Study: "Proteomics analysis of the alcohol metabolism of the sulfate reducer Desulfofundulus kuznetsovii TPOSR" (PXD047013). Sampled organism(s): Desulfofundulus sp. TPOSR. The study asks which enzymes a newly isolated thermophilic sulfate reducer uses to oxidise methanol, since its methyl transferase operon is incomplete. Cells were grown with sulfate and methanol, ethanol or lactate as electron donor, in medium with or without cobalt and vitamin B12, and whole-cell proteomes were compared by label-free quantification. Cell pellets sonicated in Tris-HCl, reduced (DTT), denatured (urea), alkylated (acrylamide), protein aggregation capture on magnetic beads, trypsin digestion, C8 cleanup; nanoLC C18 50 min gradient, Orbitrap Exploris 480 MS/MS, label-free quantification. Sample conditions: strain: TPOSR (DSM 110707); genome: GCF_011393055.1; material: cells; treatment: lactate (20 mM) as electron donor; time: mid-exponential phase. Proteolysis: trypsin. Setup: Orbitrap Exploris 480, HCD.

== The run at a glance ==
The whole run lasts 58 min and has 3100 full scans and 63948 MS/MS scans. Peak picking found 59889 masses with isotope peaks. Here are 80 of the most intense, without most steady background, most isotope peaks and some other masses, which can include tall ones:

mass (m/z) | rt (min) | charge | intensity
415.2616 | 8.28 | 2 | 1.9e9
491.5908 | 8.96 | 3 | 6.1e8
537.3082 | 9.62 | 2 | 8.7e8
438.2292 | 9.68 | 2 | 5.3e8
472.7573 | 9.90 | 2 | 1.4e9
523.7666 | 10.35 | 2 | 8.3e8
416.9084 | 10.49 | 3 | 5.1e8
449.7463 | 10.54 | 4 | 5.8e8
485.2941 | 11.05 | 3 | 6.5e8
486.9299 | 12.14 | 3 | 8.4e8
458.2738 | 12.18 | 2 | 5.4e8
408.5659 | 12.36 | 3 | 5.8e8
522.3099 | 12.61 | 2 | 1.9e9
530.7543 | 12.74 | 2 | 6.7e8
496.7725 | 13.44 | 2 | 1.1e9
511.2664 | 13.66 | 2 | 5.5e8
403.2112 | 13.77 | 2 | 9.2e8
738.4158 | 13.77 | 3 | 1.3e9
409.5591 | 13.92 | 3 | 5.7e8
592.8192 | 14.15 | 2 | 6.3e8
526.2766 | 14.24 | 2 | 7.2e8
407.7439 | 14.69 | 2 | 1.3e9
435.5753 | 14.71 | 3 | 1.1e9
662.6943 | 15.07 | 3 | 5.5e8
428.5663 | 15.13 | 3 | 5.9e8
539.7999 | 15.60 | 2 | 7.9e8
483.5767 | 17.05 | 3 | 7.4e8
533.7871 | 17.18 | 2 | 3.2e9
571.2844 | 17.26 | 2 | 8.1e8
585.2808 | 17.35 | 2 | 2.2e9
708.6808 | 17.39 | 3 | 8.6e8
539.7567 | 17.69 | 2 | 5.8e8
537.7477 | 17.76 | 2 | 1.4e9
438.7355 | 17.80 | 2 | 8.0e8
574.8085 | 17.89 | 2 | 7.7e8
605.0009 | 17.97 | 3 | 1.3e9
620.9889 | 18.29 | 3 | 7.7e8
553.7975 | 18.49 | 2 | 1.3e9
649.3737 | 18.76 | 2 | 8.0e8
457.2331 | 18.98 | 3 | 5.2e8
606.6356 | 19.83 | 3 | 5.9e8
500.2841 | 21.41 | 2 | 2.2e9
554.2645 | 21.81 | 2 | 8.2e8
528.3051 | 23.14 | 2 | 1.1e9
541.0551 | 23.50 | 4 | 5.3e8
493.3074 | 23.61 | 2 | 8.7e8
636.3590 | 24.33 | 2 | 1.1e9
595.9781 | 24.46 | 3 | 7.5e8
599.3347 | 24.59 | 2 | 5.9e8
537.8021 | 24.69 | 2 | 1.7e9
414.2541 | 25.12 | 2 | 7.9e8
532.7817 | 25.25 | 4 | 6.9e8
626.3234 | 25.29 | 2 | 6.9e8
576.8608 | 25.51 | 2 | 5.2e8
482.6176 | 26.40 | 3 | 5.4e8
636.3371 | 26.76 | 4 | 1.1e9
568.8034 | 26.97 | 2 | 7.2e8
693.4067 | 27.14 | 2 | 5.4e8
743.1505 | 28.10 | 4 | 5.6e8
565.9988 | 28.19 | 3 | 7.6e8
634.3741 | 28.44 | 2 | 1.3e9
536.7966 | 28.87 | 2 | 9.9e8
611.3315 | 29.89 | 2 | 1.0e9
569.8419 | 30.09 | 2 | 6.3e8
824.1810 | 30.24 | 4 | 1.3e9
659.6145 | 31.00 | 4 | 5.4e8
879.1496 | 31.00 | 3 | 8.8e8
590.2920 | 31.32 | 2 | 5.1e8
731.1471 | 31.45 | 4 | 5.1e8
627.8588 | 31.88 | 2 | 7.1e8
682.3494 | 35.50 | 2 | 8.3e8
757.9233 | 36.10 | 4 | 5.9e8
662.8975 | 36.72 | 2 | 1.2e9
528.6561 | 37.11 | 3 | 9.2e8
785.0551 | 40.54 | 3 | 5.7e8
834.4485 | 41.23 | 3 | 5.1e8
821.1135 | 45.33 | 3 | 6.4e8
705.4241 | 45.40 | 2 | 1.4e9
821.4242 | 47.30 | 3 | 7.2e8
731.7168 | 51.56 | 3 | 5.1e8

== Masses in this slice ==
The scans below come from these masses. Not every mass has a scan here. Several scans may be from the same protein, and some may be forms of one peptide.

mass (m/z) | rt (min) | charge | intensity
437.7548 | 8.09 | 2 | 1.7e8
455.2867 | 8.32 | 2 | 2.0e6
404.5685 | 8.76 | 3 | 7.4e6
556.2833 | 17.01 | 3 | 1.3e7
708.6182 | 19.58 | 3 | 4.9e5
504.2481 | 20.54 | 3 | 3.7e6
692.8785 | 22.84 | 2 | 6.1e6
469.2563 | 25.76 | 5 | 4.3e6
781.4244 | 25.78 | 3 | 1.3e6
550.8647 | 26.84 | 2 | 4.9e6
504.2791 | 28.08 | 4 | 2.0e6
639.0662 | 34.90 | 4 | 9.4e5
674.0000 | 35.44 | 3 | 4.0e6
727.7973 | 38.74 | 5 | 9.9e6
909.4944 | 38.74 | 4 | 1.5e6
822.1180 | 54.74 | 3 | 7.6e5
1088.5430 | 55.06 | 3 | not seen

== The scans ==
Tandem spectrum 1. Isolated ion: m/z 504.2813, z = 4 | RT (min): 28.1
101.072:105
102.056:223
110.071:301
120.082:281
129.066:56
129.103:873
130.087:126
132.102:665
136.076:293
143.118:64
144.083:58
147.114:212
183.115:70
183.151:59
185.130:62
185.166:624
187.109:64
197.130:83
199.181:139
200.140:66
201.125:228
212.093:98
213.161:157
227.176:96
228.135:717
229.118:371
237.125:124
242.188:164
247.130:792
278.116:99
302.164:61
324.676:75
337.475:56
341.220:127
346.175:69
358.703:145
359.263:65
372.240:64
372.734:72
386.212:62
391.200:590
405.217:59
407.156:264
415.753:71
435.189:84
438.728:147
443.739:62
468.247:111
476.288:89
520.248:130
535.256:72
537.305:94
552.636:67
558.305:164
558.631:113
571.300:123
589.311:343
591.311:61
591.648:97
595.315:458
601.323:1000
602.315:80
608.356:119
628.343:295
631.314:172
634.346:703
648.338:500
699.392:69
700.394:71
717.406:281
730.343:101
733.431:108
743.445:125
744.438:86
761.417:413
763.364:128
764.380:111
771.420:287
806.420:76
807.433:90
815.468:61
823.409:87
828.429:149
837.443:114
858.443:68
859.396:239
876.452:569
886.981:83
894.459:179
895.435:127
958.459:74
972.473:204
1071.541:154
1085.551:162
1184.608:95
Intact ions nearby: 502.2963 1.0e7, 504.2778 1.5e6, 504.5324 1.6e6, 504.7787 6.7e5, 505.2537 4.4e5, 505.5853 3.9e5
Assignment: LVEDRLSEELLKGTFHK, 99%
From: ATP-dependent Clp protease ATP-binding subunit ClpC (SAMN02745219_02750, A0A1M6JZ95, Desulfofundulus thermosubterraneus)
Fragment assignments: 102.056 imm(E) | 110.071 imm(H) | 120.082 imm(F) | 129.103 y1-H2O | 130.087 y1-NH3 | 147.114 y1 | 185.166 a2 | 213.161 b2 | 415.753 y7++ | 558.305 y14+++ | 571.300 y5-H2O | 589.311 y5 | 595.315 b5-H2O | 601.323 y10++ | 634.346 y16+++ | 699.392 y6-H2O | 717.406 y6 | 828.429 y14-NH3++ | 1071.541 b9 | 1184.608 b10

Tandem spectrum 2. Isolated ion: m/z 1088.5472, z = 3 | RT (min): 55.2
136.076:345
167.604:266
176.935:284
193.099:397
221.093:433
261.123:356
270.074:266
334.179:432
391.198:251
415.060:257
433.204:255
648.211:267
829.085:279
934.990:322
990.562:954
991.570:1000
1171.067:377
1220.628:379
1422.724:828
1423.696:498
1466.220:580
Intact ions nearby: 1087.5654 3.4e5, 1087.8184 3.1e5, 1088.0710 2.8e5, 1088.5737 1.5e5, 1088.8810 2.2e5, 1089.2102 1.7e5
Assignment: unknown

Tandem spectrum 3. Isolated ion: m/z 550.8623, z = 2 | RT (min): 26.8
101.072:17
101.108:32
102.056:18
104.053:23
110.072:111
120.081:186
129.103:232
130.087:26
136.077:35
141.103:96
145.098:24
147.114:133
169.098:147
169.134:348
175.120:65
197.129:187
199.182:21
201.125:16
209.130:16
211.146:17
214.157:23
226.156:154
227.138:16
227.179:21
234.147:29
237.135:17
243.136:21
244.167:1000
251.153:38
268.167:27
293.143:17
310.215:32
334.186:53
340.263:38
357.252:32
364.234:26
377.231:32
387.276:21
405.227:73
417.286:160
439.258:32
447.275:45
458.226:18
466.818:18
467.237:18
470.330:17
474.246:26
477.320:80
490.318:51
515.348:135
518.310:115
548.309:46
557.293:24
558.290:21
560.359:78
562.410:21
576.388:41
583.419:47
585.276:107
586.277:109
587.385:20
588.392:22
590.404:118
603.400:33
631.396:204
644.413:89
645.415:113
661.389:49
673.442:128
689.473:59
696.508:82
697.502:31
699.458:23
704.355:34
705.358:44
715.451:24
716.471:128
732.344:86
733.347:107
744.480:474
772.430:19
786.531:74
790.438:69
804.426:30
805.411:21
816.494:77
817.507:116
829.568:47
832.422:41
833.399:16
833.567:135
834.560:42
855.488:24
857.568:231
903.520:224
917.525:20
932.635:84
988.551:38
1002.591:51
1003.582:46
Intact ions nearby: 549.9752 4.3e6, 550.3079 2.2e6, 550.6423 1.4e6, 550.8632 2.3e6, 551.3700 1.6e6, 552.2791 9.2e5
Assignment: APVHLLLIPK, 90%
From: Histidine triad (HIT) family protein (SAMN02745219_00078, A0A1M6AAM8, Desulfofundulus thermosubterraneus)
Fragment assignments: 101.108 imm(K) | 110.072 imm(H) | 129.103 y1-H2O | 130.087 y1-NH3 | 141.103 a2 | 147.114 y1 | 169.098 b2 | 169.134 internal PV-CO | 197.129 internal PV | 199.182 internal LL-CO | 211.146 internal IP | 226.156 y2-H2O | 227.138 y2-NH3 | 227.179 internal LL | 237.135 internal VH | 244.167 y2 | 251.153 internal HL | 268.167 b3 | 334.186 internal PVH | 340.263 internal LLL | 357.252 y3 | 364.234 internal HLL | 377.231 a4 | 405.227 b4 | 417.286 y7++ | 447.275 internal PVHL | 466.818 y8++ | 477.320 internal HLLL | 490.318 a5 | 515.348 y9++ | 518.310 b5 | 560.359 internal PVHLL | 583.419 y5 | 603.400 a6 | 631.396 b6 | 673.442 internal PVHLLL | 696.508 y6 | 744.480 b7 | 829.568 a8 | 833.567 y7 | 857.568 b8 | 932.635 y8

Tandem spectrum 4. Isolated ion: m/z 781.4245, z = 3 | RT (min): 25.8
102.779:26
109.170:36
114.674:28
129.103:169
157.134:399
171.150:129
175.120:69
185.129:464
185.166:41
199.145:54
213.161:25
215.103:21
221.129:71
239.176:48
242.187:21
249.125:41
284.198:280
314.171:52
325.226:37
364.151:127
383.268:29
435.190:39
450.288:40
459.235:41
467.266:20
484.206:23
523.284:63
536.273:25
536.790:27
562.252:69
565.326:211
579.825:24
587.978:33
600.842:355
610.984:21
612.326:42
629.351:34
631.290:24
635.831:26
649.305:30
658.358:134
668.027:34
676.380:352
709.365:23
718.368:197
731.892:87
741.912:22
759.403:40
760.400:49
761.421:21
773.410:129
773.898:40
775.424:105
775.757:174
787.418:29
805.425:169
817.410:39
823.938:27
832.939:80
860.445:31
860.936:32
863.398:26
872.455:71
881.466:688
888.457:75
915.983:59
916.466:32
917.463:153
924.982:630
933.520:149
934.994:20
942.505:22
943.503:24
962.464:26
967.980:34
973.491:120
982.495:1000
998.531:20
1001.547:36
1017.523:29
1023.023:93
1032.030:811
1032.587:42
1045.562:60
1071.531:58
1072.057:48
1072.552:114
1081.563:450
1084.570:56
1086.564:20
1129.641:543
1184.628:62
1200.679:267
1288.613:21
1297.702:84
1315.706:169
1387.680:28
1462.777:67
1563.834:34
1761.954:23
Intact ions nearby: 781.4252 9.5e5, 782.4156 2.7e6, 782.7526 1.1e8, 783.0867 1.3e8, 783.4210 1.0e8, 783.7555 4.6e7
Compared with scan 1, this peptide measures about 328.16 Da heavier. Recurring here: scan 1's b2, b9 and b10. Shifted by that mass, divided by the ion's charge: that scan's y5 to 917.463 (y8 here), y6 to 1045.562 (y9 here), y7++ to 579.825 (y10++ here).
Assignment: LVEDRLSEELLKGTFHKGDR, 90%
From: ATP-dependent Clp protease ATP-binding subunit ClpC (SAMN02745219_02750, A0A1M6JZ95, Desulfofundulus thermosubterraneus)
Fragment assignments: 175.120 y1 | 185.166 a2 | 213.161 b2 | 459.235 y8++ | 523.284 y9++ | 536.273 b9++ | 579.825 y10++ | 612.326 y5 | 741.912 b13++ | 759.403 y6 | 775.424 p-H2O+++ | 775.757 p-NH3+++ | 860.445 y7 | 917.463 y8 | 934.994 y16-NH3++ | 942.505 b8 | 943.503 y16++ | 998.531 b17++ | 1045.562 y9 | 1071.531 b9 | 1084.570 b19++ | 1184.628 b10 | 1297.702 b11

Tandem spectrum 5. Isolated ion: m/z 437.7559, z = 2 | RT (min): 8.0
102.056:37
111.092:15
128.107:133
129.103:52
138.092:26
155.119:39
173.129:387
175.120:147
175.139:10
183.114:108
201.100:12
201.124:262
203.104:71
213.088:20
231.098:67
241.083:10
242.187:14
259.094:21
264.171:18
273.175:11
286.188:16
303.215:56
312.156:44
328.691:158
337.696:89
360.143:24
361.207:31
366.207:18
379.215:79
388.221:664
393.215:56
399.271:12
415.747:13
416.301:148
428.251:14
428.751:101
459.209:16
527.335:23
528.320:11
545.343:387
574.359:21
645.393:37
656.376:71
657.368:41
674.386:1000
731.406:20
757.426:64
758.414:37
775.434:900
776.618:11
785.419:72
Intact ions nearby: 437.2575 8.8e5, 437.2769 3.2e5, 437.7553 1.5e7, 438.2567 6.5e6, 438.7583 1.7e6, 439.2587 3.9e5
Assignment: VTEELKR, 99%
From: ATP-dependent Clp protease ATP-binding subunit ClpC (SAMN02745219_02750, A0A1M6JZ95, Desulfofundulus thermosubterraneus)
Fragment assignments: 102.056 imm(E) | 173.129 a2 | 175.120 y1 | 183.114 b2-H2O | 201.124 b2 | 203.104 internal TE-CO | 213.088 internal TE-H2O | 231.098 internal TE | 241.083 internal EE-H2O | 242.187 internal LK | 259.094 internal EE | 264.171 y4-H2O++ | 273.175 y4++ | 286.188 y2-NH3 | 303.215 y2 | 312.156 b3-H2O | 328.691 y5-H2O++ | 337.696 y5++ | 360.143 internal TEE | 379.215 y6-H2O++ | 388.221 y6++ | 399.271 y3-NH3 | 416.301 y3 | 428.751 p-H2O++ | 459.209 b4 | 527.335 y4-H2O | 528.320 y4-NH3 | 545.343 y4 | 656.376 y5-H2O | 674.386 y5 | 757.426 y6-H2O | 758.414 y6-NH3 | 775.434 y6

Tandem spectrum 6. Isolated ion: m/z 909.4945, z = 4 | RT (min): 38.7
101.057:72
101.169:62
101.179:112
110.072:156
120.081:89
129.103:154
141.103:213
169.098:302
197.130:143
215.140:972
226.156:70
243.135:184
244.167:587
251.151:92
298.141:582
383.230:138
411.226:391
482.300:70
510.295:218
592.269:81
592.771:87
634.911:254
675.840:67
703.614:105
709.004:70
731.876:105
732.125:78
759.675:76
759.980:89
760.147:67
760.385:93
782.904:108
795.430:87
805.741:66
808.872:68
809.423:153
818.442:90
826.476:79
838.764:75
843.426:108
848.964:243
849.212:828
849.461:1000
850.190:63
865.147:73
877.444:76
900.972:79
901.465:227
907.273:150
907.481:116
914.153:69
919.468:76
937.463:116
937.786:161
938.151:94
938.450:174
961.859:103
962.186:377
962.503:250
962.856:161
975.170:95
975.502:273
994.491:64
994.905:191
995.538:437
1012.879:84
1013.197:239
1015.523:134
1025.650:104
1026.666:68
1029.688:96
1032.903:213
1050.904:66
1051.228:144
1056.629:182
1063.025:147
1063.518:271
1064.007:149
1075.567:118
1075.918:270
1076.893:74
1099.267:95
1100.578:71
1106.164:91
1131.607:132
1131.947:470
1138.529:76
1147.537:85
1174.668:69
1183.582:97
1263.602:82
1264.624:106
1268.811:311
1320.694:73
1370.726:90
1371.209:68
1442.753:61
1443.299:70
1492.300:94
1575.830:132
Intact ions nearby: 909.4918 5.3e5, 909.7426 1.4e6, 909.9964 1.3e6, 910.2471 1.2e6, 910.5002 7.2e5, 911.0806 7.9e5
Assignment: EIPAEIVYEDEHVMAFKDIHPAAPVHLLLIPK, 90%
From: Histidine triad (HIT) family protein (SAMN02745219_00078, A0A1M6AAM8, Desulfofundulus thermosubterraneus)
Fragment assignments: 110.072 imm(H) | 120.081 imm(F) | 129.103 y1-H2O | 215.140 a2 | 226.156 y2-H2O | 243.135 b2 | 244.167 y2 | 298.141 internal PAE | 383.230 a4 | 411.226 b4 | 510.295 internal PAEIV | 634.911 y12++ | 759.980 y14++ | 848.964 y30++++ | 849.212 y30++++ isotope | 849.461 y30++++ 2nd isotope | 907.481 y24+++ | 961.859 y25+++ | 1029.688 y9 | 1075.567 y28+++ | 1099.267 y29+++ | 1131.607 y30+++ | 1131.947 y30+++ isotope | 1268.811 y12

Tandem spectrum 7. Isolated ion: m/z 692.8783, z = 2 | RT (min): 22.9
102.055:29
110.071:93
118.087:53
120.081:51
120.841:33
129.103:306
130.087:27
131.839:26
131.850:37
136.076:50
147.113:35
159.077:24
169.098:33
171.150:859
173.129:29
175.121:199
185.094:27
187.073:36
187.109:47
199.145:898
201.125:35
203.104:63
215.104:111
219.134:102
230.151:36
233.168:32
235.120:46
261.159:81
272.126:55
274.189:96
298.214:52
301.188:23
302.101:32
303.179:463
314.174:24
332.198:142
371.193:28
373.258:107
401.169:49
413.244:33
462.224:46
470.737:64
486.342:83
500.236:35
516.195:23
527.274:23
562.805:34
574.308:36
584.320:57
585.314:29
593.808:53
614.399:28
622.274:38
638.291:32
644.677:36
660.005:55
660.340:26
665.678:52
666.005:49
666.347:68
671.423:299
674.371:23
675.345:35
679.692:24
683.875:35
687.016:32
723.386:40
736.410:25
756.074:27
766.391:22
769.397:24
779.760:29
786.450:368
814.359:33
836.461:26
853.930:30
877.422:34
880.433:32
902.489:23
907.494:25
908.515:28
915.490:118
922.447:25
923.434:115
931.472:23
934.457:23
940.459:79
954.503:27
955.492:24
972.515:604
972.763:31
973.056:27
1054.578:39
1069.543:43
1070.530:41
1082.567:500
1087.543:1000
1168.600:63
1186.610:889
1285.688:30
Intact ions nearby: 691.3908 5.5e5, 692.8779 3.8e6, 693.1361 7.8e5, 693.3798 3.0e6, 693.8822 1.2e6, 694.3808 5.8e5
Assignment: VVVDGEDGQIVVR, 99%
From: ATP-dependent Clp protease ATP-binding subunit ClpC (SAMN02745219_02750, A0A1M6JZ95, Desulfofundulus thermosubterraneus)
Fragment assignments: 102.055 imm(E) | 159.077 internal GE-CO | 171.150 a2 | 175.121 y1 | 187.073 internal GE | 187.109 internal VD-CO | 199.145 b2 | 215.104 internal VD | 272.126 internal VDG | 274.189 y2 | 298.214 b3 | 302.101 internal DGE | 314.174 internal VVD | 371.193 internal VVDG | 373.258 y3 | 401.169 internal VDGE | 413.244 b4 | 486.342 y4 | 593.808 y11++ | 614.399 y5 | 671.423 y6 | 683.875 p-H2O++ | 786.450 y7 | 915.490 y8 | 954.503 y9-H2O | 955.492 y9-NH3 | 972.515 y9 | 1087.543 y10 | 1168.600 y11-H2O | 1186.610 y11 | 1285.688 y12

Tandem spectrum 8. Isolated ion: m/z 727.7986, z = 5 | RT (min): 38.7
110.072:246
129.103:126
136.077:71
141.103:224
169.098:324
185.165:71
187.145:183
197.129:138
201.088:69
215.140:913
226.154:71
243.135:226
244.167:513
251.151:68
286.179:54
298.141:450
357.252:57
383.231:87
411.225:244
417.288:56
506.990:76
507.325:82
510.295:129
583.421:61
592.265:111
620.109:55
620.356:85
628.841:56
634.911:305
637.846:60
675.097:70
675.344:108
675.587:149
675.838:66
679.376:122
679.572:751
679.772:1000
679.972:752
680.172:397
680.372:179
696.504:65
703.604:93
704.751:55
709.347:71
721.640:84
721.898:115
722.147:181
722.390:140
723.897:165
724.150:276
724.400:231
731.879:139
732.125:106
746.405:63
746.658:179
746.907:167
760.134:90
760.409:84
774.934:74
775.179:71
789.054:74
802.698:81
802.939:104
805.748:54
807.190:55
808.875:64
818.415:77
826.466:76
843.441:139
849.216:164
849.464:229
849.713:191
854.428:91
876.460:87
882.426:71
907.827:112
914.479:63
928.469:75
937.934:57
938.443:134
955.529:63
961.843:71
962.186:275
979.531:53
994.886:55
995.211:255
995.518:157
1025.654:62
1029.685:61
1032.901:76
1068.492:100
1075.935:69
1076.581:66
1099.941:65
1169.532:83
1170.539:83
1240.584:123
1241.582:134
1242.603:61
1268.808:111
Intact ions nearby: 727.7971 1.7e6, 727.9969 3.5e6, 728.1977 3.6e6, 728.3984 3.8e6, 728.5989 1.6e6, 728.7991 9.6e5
The same neutral mass as scan 6, in a different charge state and at about the same time. Shared peaks include scan 6's b2, b4, y2, y9, y12, y12++ and y25+++.
Assignment: EIPAEIVYEDEHVMAFKDIHPAAPVHLLLIPK, 90%
From: Histidine triad (HIT) family protein (SAMN02745219_00078, A0A1M6AAM8, Desulfofundulus thermosubterraneus)
Fragment assignments: 110.072 imm(H) | 129.103 y1-H2O | 136.077 imm(Y) | 215.140 a2 | 226.154 y2-H2O | 243.135 b2 | 244.167 y2 | 298.141 internal PAE | 357.252 y3 | 383.231 a4 | 411.225 b4 | 417.288 y7++ | 506.990 y14+++ | 507.325 y14+++ isotope | 510.295 internal PAEIV | 583.421 y5 | 634.911 y12++ | 696.504 y6 | 961.843 y25+++ | 1029.685 y9 | 1268.808 y12
Probable second peptide in the scan: TLATGETWFWSR, 2+, precursor 727.86. Ions: 286.179 b3 | 882.426 y6 | 1068.492 y8 | 1240.584 y10

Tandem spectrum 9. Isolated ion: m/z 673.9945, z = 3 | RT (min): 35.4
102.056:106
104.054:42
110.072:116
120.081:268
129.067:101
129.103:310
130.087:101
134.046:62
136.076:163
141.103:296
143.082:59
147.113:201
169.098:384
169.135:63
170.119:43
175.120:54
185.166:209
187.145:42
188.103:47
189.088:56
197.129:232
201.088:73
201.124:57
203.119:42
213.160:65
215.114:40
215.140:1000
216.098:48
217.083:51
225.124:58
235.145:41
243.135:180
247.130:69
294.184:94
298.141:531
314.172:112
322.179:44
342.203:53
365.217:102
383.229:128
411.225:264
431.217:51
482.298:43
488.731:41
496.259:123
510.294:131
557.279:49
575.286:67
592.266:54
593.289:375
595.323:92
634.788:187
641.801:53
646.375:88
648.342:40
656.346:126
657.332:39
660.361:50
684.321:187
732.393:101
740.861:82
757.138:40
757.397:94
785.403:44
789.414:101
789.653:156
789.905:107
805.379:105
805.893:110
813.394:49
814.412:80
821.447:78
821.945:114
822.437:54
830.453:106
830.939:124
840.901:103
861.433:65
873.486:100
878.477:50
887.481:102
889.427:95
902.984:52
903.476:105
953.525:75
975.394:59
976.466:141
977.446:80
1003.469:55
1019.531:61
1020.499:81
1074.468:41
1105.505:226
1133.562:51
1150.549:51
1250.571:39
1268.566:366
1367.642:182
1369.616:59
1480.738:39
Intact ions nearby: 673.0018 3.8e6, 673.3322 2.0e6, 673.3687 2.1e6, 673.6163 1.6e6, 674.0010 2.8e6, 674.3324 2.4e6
Compared with scan 6, this peptide measures about 1614.99 Da lighter. The peaks in common include that scan's b2 and b4. Moved by the same mass, divided by the ion's charge: that scan's y30+++ to 593.289 (y15+++ here).
Assignment: EIPAEIVYEDEHVMAFK, 90%
From: Histidine triad (HIT) family protein (SAMN02745219_00078, A0A1M6AAM8, Desulfofundulus thermosubterraneus)
Fragment assignments: 102.056 a1 | 104.054 imm(M) | 110.072 imm(H) | 120.081 imm(F) | 129.103 y1-H2O | 130.087 y1-NH3 | 136.076 imm(Y) | 141.103 internal PA-CO | 147.113 y1 | 169.098 internal PA | 185.166 internal IV-CO | 201.088 internal AE | 213.160 internal IV | 215.140 a2 | 225.124 b2-H2O | 243.135 b2 | 294.184 y2 | 298.141 internal PAE | 314.172 internal AEI | 322.179 b3-H2O | 342.203 internal EIV | 365.217 y3 | 383.229 a4 | 411.225 b4 | 431.217 y7++ | 488.731 y8++ | 496.259 y4 | 510.294 internal PAEIV | 593.289 y15+++ | 595.323 y5 | 634.788 y10++ | 684.321 y11++ | 732.393 y6 | 740.861 y12++ | 805.379 y13++ | 840.901 y14++ | 861.433 y7 | 889.427 y15++ | 976.466 y8 | 1105.505 y9 | 1250.571 y10-H2O | 1268.566 y10 | 1367.642 y11 | 1480.738 y12

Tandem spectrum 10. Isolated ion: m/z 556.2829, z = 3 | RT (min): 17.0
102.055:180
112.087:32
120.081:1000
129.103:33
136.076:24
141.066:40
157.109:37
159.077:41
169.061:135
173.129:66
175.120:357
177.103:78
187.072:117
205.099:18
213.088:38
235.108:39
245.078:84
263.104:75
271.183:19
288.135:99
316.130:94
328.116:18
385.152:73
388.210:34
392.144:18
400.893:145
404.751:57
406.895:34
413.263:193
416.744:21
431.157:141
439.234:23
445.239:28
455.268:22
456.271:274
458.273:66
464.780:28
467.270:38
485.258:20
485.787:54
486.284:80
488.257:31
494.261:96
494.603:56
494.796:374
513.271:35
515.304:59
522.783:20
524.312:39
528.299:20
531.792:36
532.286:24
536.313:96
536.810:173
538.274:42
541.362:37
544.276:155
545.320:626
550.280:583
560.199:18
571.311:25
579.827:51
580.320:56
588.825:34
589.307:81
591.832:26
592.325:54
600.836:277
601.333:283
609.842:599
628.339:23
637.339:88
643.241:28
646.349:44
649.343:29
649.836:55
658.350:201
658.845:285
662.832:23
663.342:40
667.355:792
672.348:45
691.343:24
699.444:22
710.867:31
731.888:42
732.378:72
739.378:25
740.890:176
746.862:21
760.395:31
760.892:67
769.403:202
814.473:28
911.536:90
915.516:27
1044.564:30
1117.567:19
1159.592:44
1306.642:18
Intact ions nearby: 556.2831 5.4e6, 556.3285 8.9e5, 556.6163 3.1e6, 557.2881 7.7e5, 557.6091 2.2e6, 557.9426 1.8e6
Assignment: EGFDETYGARPLRR, 99%
From: ATP-dependent Clp protease ATP-binding subunit ClpC (SAMN02745219_02750, A0A1M6JZ95, Desulfofundulus thermosubterraneus)
Fragment assignments: 102.055 a1 | 112.087 imm(R-NH3) | 120.081 imm(F) | 136.076 imm(Y) | 157.109 y1-H2O | 159.077 a2 | 169.061 b2-H2O | 175.120 y1 | 177.103 internal GF-CO | 187.072 b2 | 205.099 internal GF | 235.108 internal FD-CO | 245.078 internal DE | 263.104 internal FD | 271.183 y4++ | 316.130 b3-H2O | 392.144 internal FDE | 404.751 y7-NH3++ | 413.263 y7++ | 431.157 b4-H2O | 445.239 y11+++ | 486.284 y8-NH3++ | 494.261 y12+++ | 494.796 y8++ | 513.271 y13+++ | 536.313 y9-H2O++ | 536.810 y9-NH3++ | 541.362 y4 | 545.320 y9++ | 550.280 p-H2O+++ | 560.199 b5-H2O | 600.836 y10-H2O++ | 601.333 y10-NH3++ | 609.842 y10++ | 658.350 y11-H2O++ | 658.845 y11-NH3++ | 667.355 y11++ | 731.888 y12-H2O++ | 732.378 y12-NH3++ | 740.890 y12++ | 746.862 b13++ | 760.395 y13-H2O++ | 760.892 y13-NH3++ | 769.403 y13++

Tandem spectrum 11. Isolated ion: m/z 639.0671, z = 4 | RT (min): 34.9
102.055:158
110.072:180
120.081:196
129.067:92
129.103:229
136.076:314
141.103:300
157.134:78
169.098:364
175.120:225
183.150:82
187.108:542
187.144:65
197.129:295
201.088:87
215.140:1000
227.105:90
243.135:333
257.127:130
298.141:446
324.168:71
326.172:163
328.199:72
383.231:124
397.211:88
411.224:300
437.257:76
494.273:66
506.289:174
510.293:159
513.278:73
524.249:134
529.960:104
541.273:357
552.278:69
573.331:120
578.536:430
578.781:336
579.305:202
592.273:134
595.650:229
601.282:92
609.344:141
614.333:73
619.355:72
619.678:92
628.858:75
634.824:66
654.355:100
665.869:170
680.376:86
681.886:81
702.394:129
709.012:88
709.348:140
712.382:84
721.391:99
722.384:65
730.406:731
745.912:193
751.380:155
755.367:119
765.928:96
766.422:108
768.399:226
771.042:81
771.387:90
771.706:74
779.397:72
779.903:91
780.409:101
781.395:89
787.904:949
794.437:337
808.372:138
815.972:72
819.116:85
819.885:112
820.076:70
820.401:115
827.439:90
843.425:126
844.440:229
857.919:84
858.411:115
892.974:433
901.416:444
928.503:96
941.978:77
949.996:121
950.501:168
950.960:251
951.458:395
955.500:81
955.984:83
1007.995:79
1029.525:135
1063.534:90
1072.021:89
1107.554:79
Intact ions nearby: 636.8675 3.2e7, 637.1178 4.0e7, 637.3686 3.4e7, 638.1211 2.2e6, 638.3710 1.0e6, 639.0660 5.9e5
Relative to scan 9, this peptide measures about 533.28 Da heavier. The peaks in common include that scan's b2 and b4. Moved by the same mass, divided by the ion's charge: that scan's y1 to 680.376 (y6 here), y4 to 1029.525 (y9 here), y8++ to 755.367 (y13++ here), y10++ to 901.416 (y15++ here), y11++ to 950.960 (y16++ here).
Assignment: EIPAEIVYEDEHVMAFKDIHPA, 99%
From: Histidine triad (HIT) family protein (SAMN02745219_00078, A0A1M6AAM8, Desulfofundulus thermosubterraneus)
Fragment assignments: 102.055 a1 | 110.072 imm(H) | 120.081 imm(F) | 136.076 imm(Y) | 169.098 y2-H2O | 187.108 y2 | 215.140 a2 | 243.135 b2 | 298.141 internal PAE | 324.168 y3 | 383.231 a4 | 411.224 b4 | 437.257 y4 | 494.273 internal KDIH | 510.293 internal PAEIV | 552.278 y5 | 578.536 y20++++ | 578.781 y20++++ isotope | 601.282 y15+++ | 680.376 y6 | 755.367 y13++ | 771.042 y20+++ | 819.885 y14++ | 827.439 y7 | 901.416 y15++ | 950.960 y16++ | 951.458 y16++ isotope | 1029.525 y9 | 1072.021 y18++

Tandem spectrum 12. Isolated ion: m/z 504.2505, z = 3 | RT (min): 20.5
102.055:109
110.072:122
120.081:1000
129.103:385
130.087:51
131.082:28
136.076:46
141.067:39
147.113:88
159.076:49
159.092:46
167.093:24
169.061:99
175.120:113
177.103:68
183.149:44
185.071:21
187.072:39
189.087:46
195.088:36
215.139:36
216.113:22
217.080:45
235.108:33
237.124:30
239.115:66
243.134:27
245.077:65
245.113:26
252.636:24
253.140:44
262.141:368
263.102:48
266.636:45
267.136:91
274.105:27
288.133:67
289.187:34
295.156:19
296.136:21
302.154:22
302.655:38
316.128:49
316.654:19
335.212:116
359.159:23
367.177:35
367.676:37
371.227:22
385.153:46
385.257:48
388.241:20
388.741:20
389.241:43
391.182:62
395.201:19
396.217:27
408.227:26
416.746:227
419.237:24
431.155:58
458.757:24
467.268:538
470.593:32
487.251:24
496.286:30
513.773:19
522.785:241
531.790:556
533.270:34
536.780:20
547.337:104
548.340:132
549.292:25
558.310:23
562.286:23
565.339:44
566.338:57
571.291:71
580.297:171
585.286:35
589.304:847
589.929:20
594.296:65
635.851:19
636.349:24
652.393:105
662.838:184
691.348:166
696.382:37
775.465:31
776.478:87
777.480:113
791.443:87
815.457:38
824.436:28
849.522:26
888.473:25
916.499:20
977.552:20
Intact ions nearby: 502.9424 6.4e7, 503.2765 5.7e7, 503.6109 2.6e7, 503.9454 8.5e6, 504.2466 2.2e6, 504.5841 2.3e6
Relative to scan 10, this peptide measures about 156.10 Da lighter. The peaks in common include that scan's b2 and y1. Shifted by that mass, divided by the ion's charge: that scan's y4 to 385.257 (y3 here), y7++ to 335.212 (y6++ here), y8++ to 416.746 (y7++ here), y9++ to 467.268 (y8++ here), y10++ to 531.790 (y9++ here).
Assignment: EGFDETYGARPLR, 99%
From: ATP-dependent Clp protease ATP-binding subunit ClpC (SAMN02745219_02750, A0A1M6JZ95, Desulfofundulus thermosubterraneus)
Fragment assignments: 102.055 a1 | 120.081 imm(F) | 136.076 imm(Y) | 159.076 a2 | 169.061 b2-H2O | 175.120 y1 | 187.072 b2 | 235.108 internal FD-CO | 245.077 internal DE | 263.102 internal FD | 316.128 b3-H2O | 335.212 y6++ | 385.257 y3 | 408.227 y7-NH3++ | 416.746 y7++ | 431.155 b4-H2O | 458.757 y8-NH3++ | 467.268 y8++ | 522.785 y9-H2O++ | 531.790 y9++ | 580.297 y10-H2O++ | 589.304 y10++ | 652.393 y6-NH3 | 662.838 y11++ | 691.348 y12++ | 815.457 y7-NH3 | 916.499 y8-NH3

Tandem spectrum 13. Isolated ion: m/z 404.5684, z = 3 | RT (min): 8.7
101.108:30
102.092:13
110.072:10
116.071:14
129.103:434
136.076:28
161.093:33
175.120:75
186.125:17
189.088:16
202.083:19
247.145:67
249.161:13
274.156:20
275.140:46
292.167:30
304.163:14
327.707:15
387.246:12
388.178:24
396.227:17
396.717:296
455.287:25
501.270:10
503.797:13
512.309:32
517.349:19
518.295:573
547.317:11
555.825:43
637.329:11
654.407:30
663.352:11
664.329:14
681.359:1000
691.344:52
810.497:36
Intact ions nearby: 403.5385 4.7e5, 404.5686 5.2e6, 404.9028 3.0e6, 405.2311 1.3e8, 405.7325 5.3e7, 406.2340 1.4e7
Assignment: TSNVGVHTLRK, 90%
From: ATP-dependent Clp protease ATP-binding subunit ClpC (SAMN02745219_02750, A0A1M6JZ95, Desulfofundulus thermosubterraneus)
Fragment assignments: 101.108 imm(K) | 110.072 imm(H) | 129.103 y1-H2O | 161.093 a2 | 189.088 b2 | 327.707 y5++ | 455.287 y8++ | 503.797 y9-NH3++ | 512.309 y9++ | 517.349 y4 | 547.317 y10-NH3++ | 555.825 y10++ | 654.407 y5 | 810.497 y7

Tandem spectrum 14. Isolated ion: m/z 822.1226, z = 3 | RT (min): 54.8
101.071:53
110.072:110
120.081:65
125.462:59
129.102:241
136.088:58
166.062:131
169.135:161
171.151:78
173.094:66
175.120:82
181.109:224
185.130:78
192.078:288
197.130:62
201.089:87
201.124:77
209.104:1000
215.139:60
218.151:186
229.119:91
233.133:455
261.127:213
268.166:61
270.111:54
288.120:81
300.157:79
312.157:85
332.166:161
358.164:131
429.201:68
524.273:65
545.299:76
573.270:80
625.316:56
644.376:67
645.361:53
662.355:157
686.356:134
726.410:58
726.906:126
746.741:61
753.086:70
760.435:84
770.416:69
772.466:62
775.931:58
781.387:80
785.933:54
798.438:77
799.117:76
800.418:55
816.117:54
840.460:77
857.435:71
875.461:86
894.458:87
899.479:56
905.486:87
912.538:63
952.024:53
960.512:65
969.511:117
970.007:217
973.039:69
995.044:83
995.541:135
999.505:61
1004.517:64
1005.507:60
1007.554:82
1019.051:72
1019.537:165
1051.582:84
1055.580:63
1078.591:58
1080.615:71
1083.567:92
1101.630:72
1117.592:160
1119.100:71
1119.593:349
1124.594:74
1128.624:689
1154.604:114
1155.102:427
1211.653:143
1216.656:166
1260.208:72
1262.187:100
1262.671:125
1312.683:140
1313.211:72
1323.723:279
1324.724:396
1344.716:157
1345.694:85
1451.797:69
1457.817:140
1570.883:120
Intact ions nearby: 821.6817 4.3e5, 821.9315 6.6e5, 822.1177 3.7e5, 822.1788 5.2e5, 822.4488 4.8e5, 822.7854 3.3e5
Assignment: AHPDVFNILLQVLEDGRLTDAK, 90%
From: ATP-dependent Clp protease ATP-binding subunit ClpC (SAMN02745219_02750, A0A1M6JZ95, Desulfofundulus thermosubterraneus)
Fragment assignments: 101.071 imm(Q) | 110.072 imm(H) | 120.081 imm(F) | 129.102 y1-H2O | 181.109 a2 | 201.124 y2-NH3 | 209.104 b2 | 218.151 y2 | 270.111 internal TDA-H2O | 288.120 internal TDA | 312.157 internal PDV | 358.164 internal LED | 573.270 internal PDVFN | 686.356 internal PDVFNI | 760.435 y7 | 798.438 y21+++ | 816.117 p-H2O+++ | 875.461 y8 | 894.458 b8 | 973.039 y17++ | 1004.517 y9 | 1007.554 b18-NH3++ | 1117.592 y10 | 1128.624 y20++ | 1216.656 y11 | 1344.716 y12 | 1457.817 y13 | 1570.883 y14

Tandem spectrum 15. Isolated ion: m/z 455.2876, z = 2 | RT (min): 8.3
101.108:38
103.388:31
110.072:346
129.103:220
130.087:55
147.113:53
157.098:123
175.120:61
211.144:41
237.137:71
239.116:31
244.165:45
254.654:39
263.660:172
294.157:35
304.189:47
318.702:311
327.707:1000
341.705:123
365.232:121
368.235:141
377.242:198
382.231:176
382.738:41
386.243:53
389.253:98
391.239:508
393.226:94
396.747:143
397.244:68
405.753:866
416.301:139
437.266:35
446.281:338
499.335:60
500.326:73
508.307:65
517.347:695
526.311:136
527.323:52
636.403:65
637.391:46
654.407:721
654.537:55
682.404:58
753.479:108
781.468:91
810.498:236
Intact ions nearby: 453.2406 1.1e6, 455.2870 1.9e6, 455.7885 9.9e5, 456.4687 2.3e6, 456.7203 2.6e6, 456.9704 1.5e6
Relative to scan 13, the neutral mass is about 302.12 Da lighter. The peaks in common include scan 13's y4, y5, y5++ and y7.
Assignment: VGVHTLRK, 99%
From: ATP-dependent Clp protease ATP-binding subunit ClpC (SAMN02745219_02750, A0A1M6JZ95, Desulfofundulus thermosubterraneus)
Fragment assignments: 101.108 imm(K) | 110.072 imm(H) | 129.103 a2 | 130.087 y1-NH3 | 147.113 y1 | 157.098 b2 | 237.137 internal VH | 239.116 internal HT | 294.157 internal GVH | 318.702 y5-H2O++ | 327.707 y5++ | 365.232 a4 | 368.235 y6-H2O++ | 377.242 y6++ | 382.231 b7++ | 393.226 b4 | 396.747 y7-H2O++ | 397.244 y7-NH3++ | 405.753 y7++ | 416.301 y3 | 446.281 p-H2O++ | 499.335 y4-H2O | 500.326 y4-NH3 | 517.347 y4 | 636.403 y5-H2O | 654.407 y5 | 753.479 y6 | 810.498 y7

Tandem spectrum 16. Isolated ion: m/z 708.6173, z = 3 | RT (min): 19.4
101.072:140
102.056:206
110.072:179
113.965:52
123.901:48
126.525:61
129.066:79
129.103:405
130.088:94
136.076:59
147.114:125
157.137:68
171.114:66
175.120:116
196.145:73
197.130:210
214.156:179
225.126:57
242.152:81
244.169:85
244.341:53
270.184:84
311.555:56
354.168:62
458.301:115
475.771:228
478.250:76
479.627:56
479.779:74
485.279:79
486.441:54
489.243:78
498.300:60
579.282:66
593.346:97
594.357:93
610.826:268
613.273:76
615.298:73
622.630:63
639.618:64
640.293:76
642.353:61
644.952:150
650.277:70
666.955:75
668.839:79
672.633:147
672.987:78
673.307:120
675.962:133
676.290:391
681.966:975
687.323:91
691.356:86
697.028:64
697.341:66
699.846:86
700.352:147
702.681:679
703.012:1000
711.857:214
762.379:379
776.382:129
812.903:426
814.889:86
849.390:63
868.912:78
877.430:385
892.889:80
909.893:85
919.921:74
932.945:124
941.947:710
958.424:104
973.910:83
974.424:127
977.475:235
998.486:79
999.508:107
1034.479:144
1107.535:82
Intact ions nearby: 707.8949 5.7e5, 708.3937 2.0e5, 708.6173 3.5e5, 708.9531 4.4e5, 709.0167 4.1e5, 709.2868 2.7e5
Assignment: no reliable match

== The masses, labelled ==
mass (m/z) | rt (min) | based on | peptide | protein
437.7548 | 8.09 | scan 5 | VTEELKR | ATP-dependent Clp protease ATP-binding subunit ClpC (A0A1M6JZ95)
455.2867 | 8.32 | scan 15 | VGVHTLRK | ATP-dependent Clp protease ATP-binding subunit ClpC (A0A1M6JZ95)
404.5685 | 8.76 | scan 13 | TSNVGVHTLRK | ATP-dependent Clp protease ATP-binding subunit ClpC (A0A1M6JZ95)
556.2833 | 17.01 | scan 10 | EGFDETYGARPLRR | ATP-dependent Clp protease ATP-binding subunit ClpC (A0A1M6JZ95)
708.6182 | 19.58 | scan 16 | no label | -
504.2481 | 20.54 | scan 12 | EGFDETYGARPLR | ATP-dependent Clp protease ATP-binding subunit ClpC (A0A1M6JZ95)
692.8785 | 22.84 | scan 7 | VVVDGEDGQIVVR | ATP-dependent Clp protease ATP-binding subunit ClpC (A0A1M6JZ95)
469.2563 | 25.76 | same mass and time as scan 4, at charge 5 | LVEDRLSEELLKGTFHKGDR | ATP-dependent Clp protease ATP-binding subunit ClpC (A0A1M6JZ95)
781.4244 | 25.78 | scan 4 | LVEDRLSEELLKGTFHKGDR | ATP-dependent Clp protease ATP-binding subunit ClpC (A0A1M6JZ95)
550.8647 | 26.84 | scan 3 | APVHLLLIPK | Histidine triad (HIT) family protein (A0A1M6AAM8)
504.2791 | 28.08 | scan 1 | LVEDRLSEELLKGTFHK | ATP-dependent Clp protease ATP-binding subunit ClpC (A0A1M6JZ95)
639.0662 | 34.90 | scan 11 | EIPAEIVYEDEHVMAFKDIHPA | Histidine triad (HIT) family protein (A0A1M6AAM8)
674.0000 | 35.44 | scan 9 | EIPAEIVYEDEHVMAFK | Histidine triad (HIT) family protein (A0A1M6AAM8)
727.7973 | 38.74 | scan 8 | EIPAEIVYEDEHVMAFKDIHPAAPVHLLLIPK | Histidine triad (HIT) family protein (A0A1M6AAM8)
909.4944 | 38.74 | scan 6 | EIPAEIVYEDEHVMAFKDIHPAAPVHLLLIPK | Histidine triad (HIT) family protein (A0A1M6AAM8)
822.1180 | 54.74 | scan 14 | AHPDVFNILLQVLEDGRLTDAK | ATP-dependent Clp protease ATP-binding subunit ClpC (A0A1M6JZ95)
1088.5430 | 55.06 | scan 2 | no label | -

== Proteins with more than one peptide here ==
- Scans 1, 4, 5, 7, 10, 12, 13, 14 and 15: 9 peptides of ATP-dependent Clp protease ATP-binding subunit ClpC (SAMN02745219_02750, A0A1M6JZ95, Desulfofundulus thermosubterraneus). These scans cover residues 627-648, 662-672, 695-701, 760-773 and 778-810 of its 828 residues.
- Scans 3, 6, 8, 9 and 11: 4 peptides of Histidine triad (HIT) family protein (SAMN02745219_00078, A0A1M6AAM8, Desulfofundulus thermosubterraneus). These scans cover residues 14-45 of its 115 residues.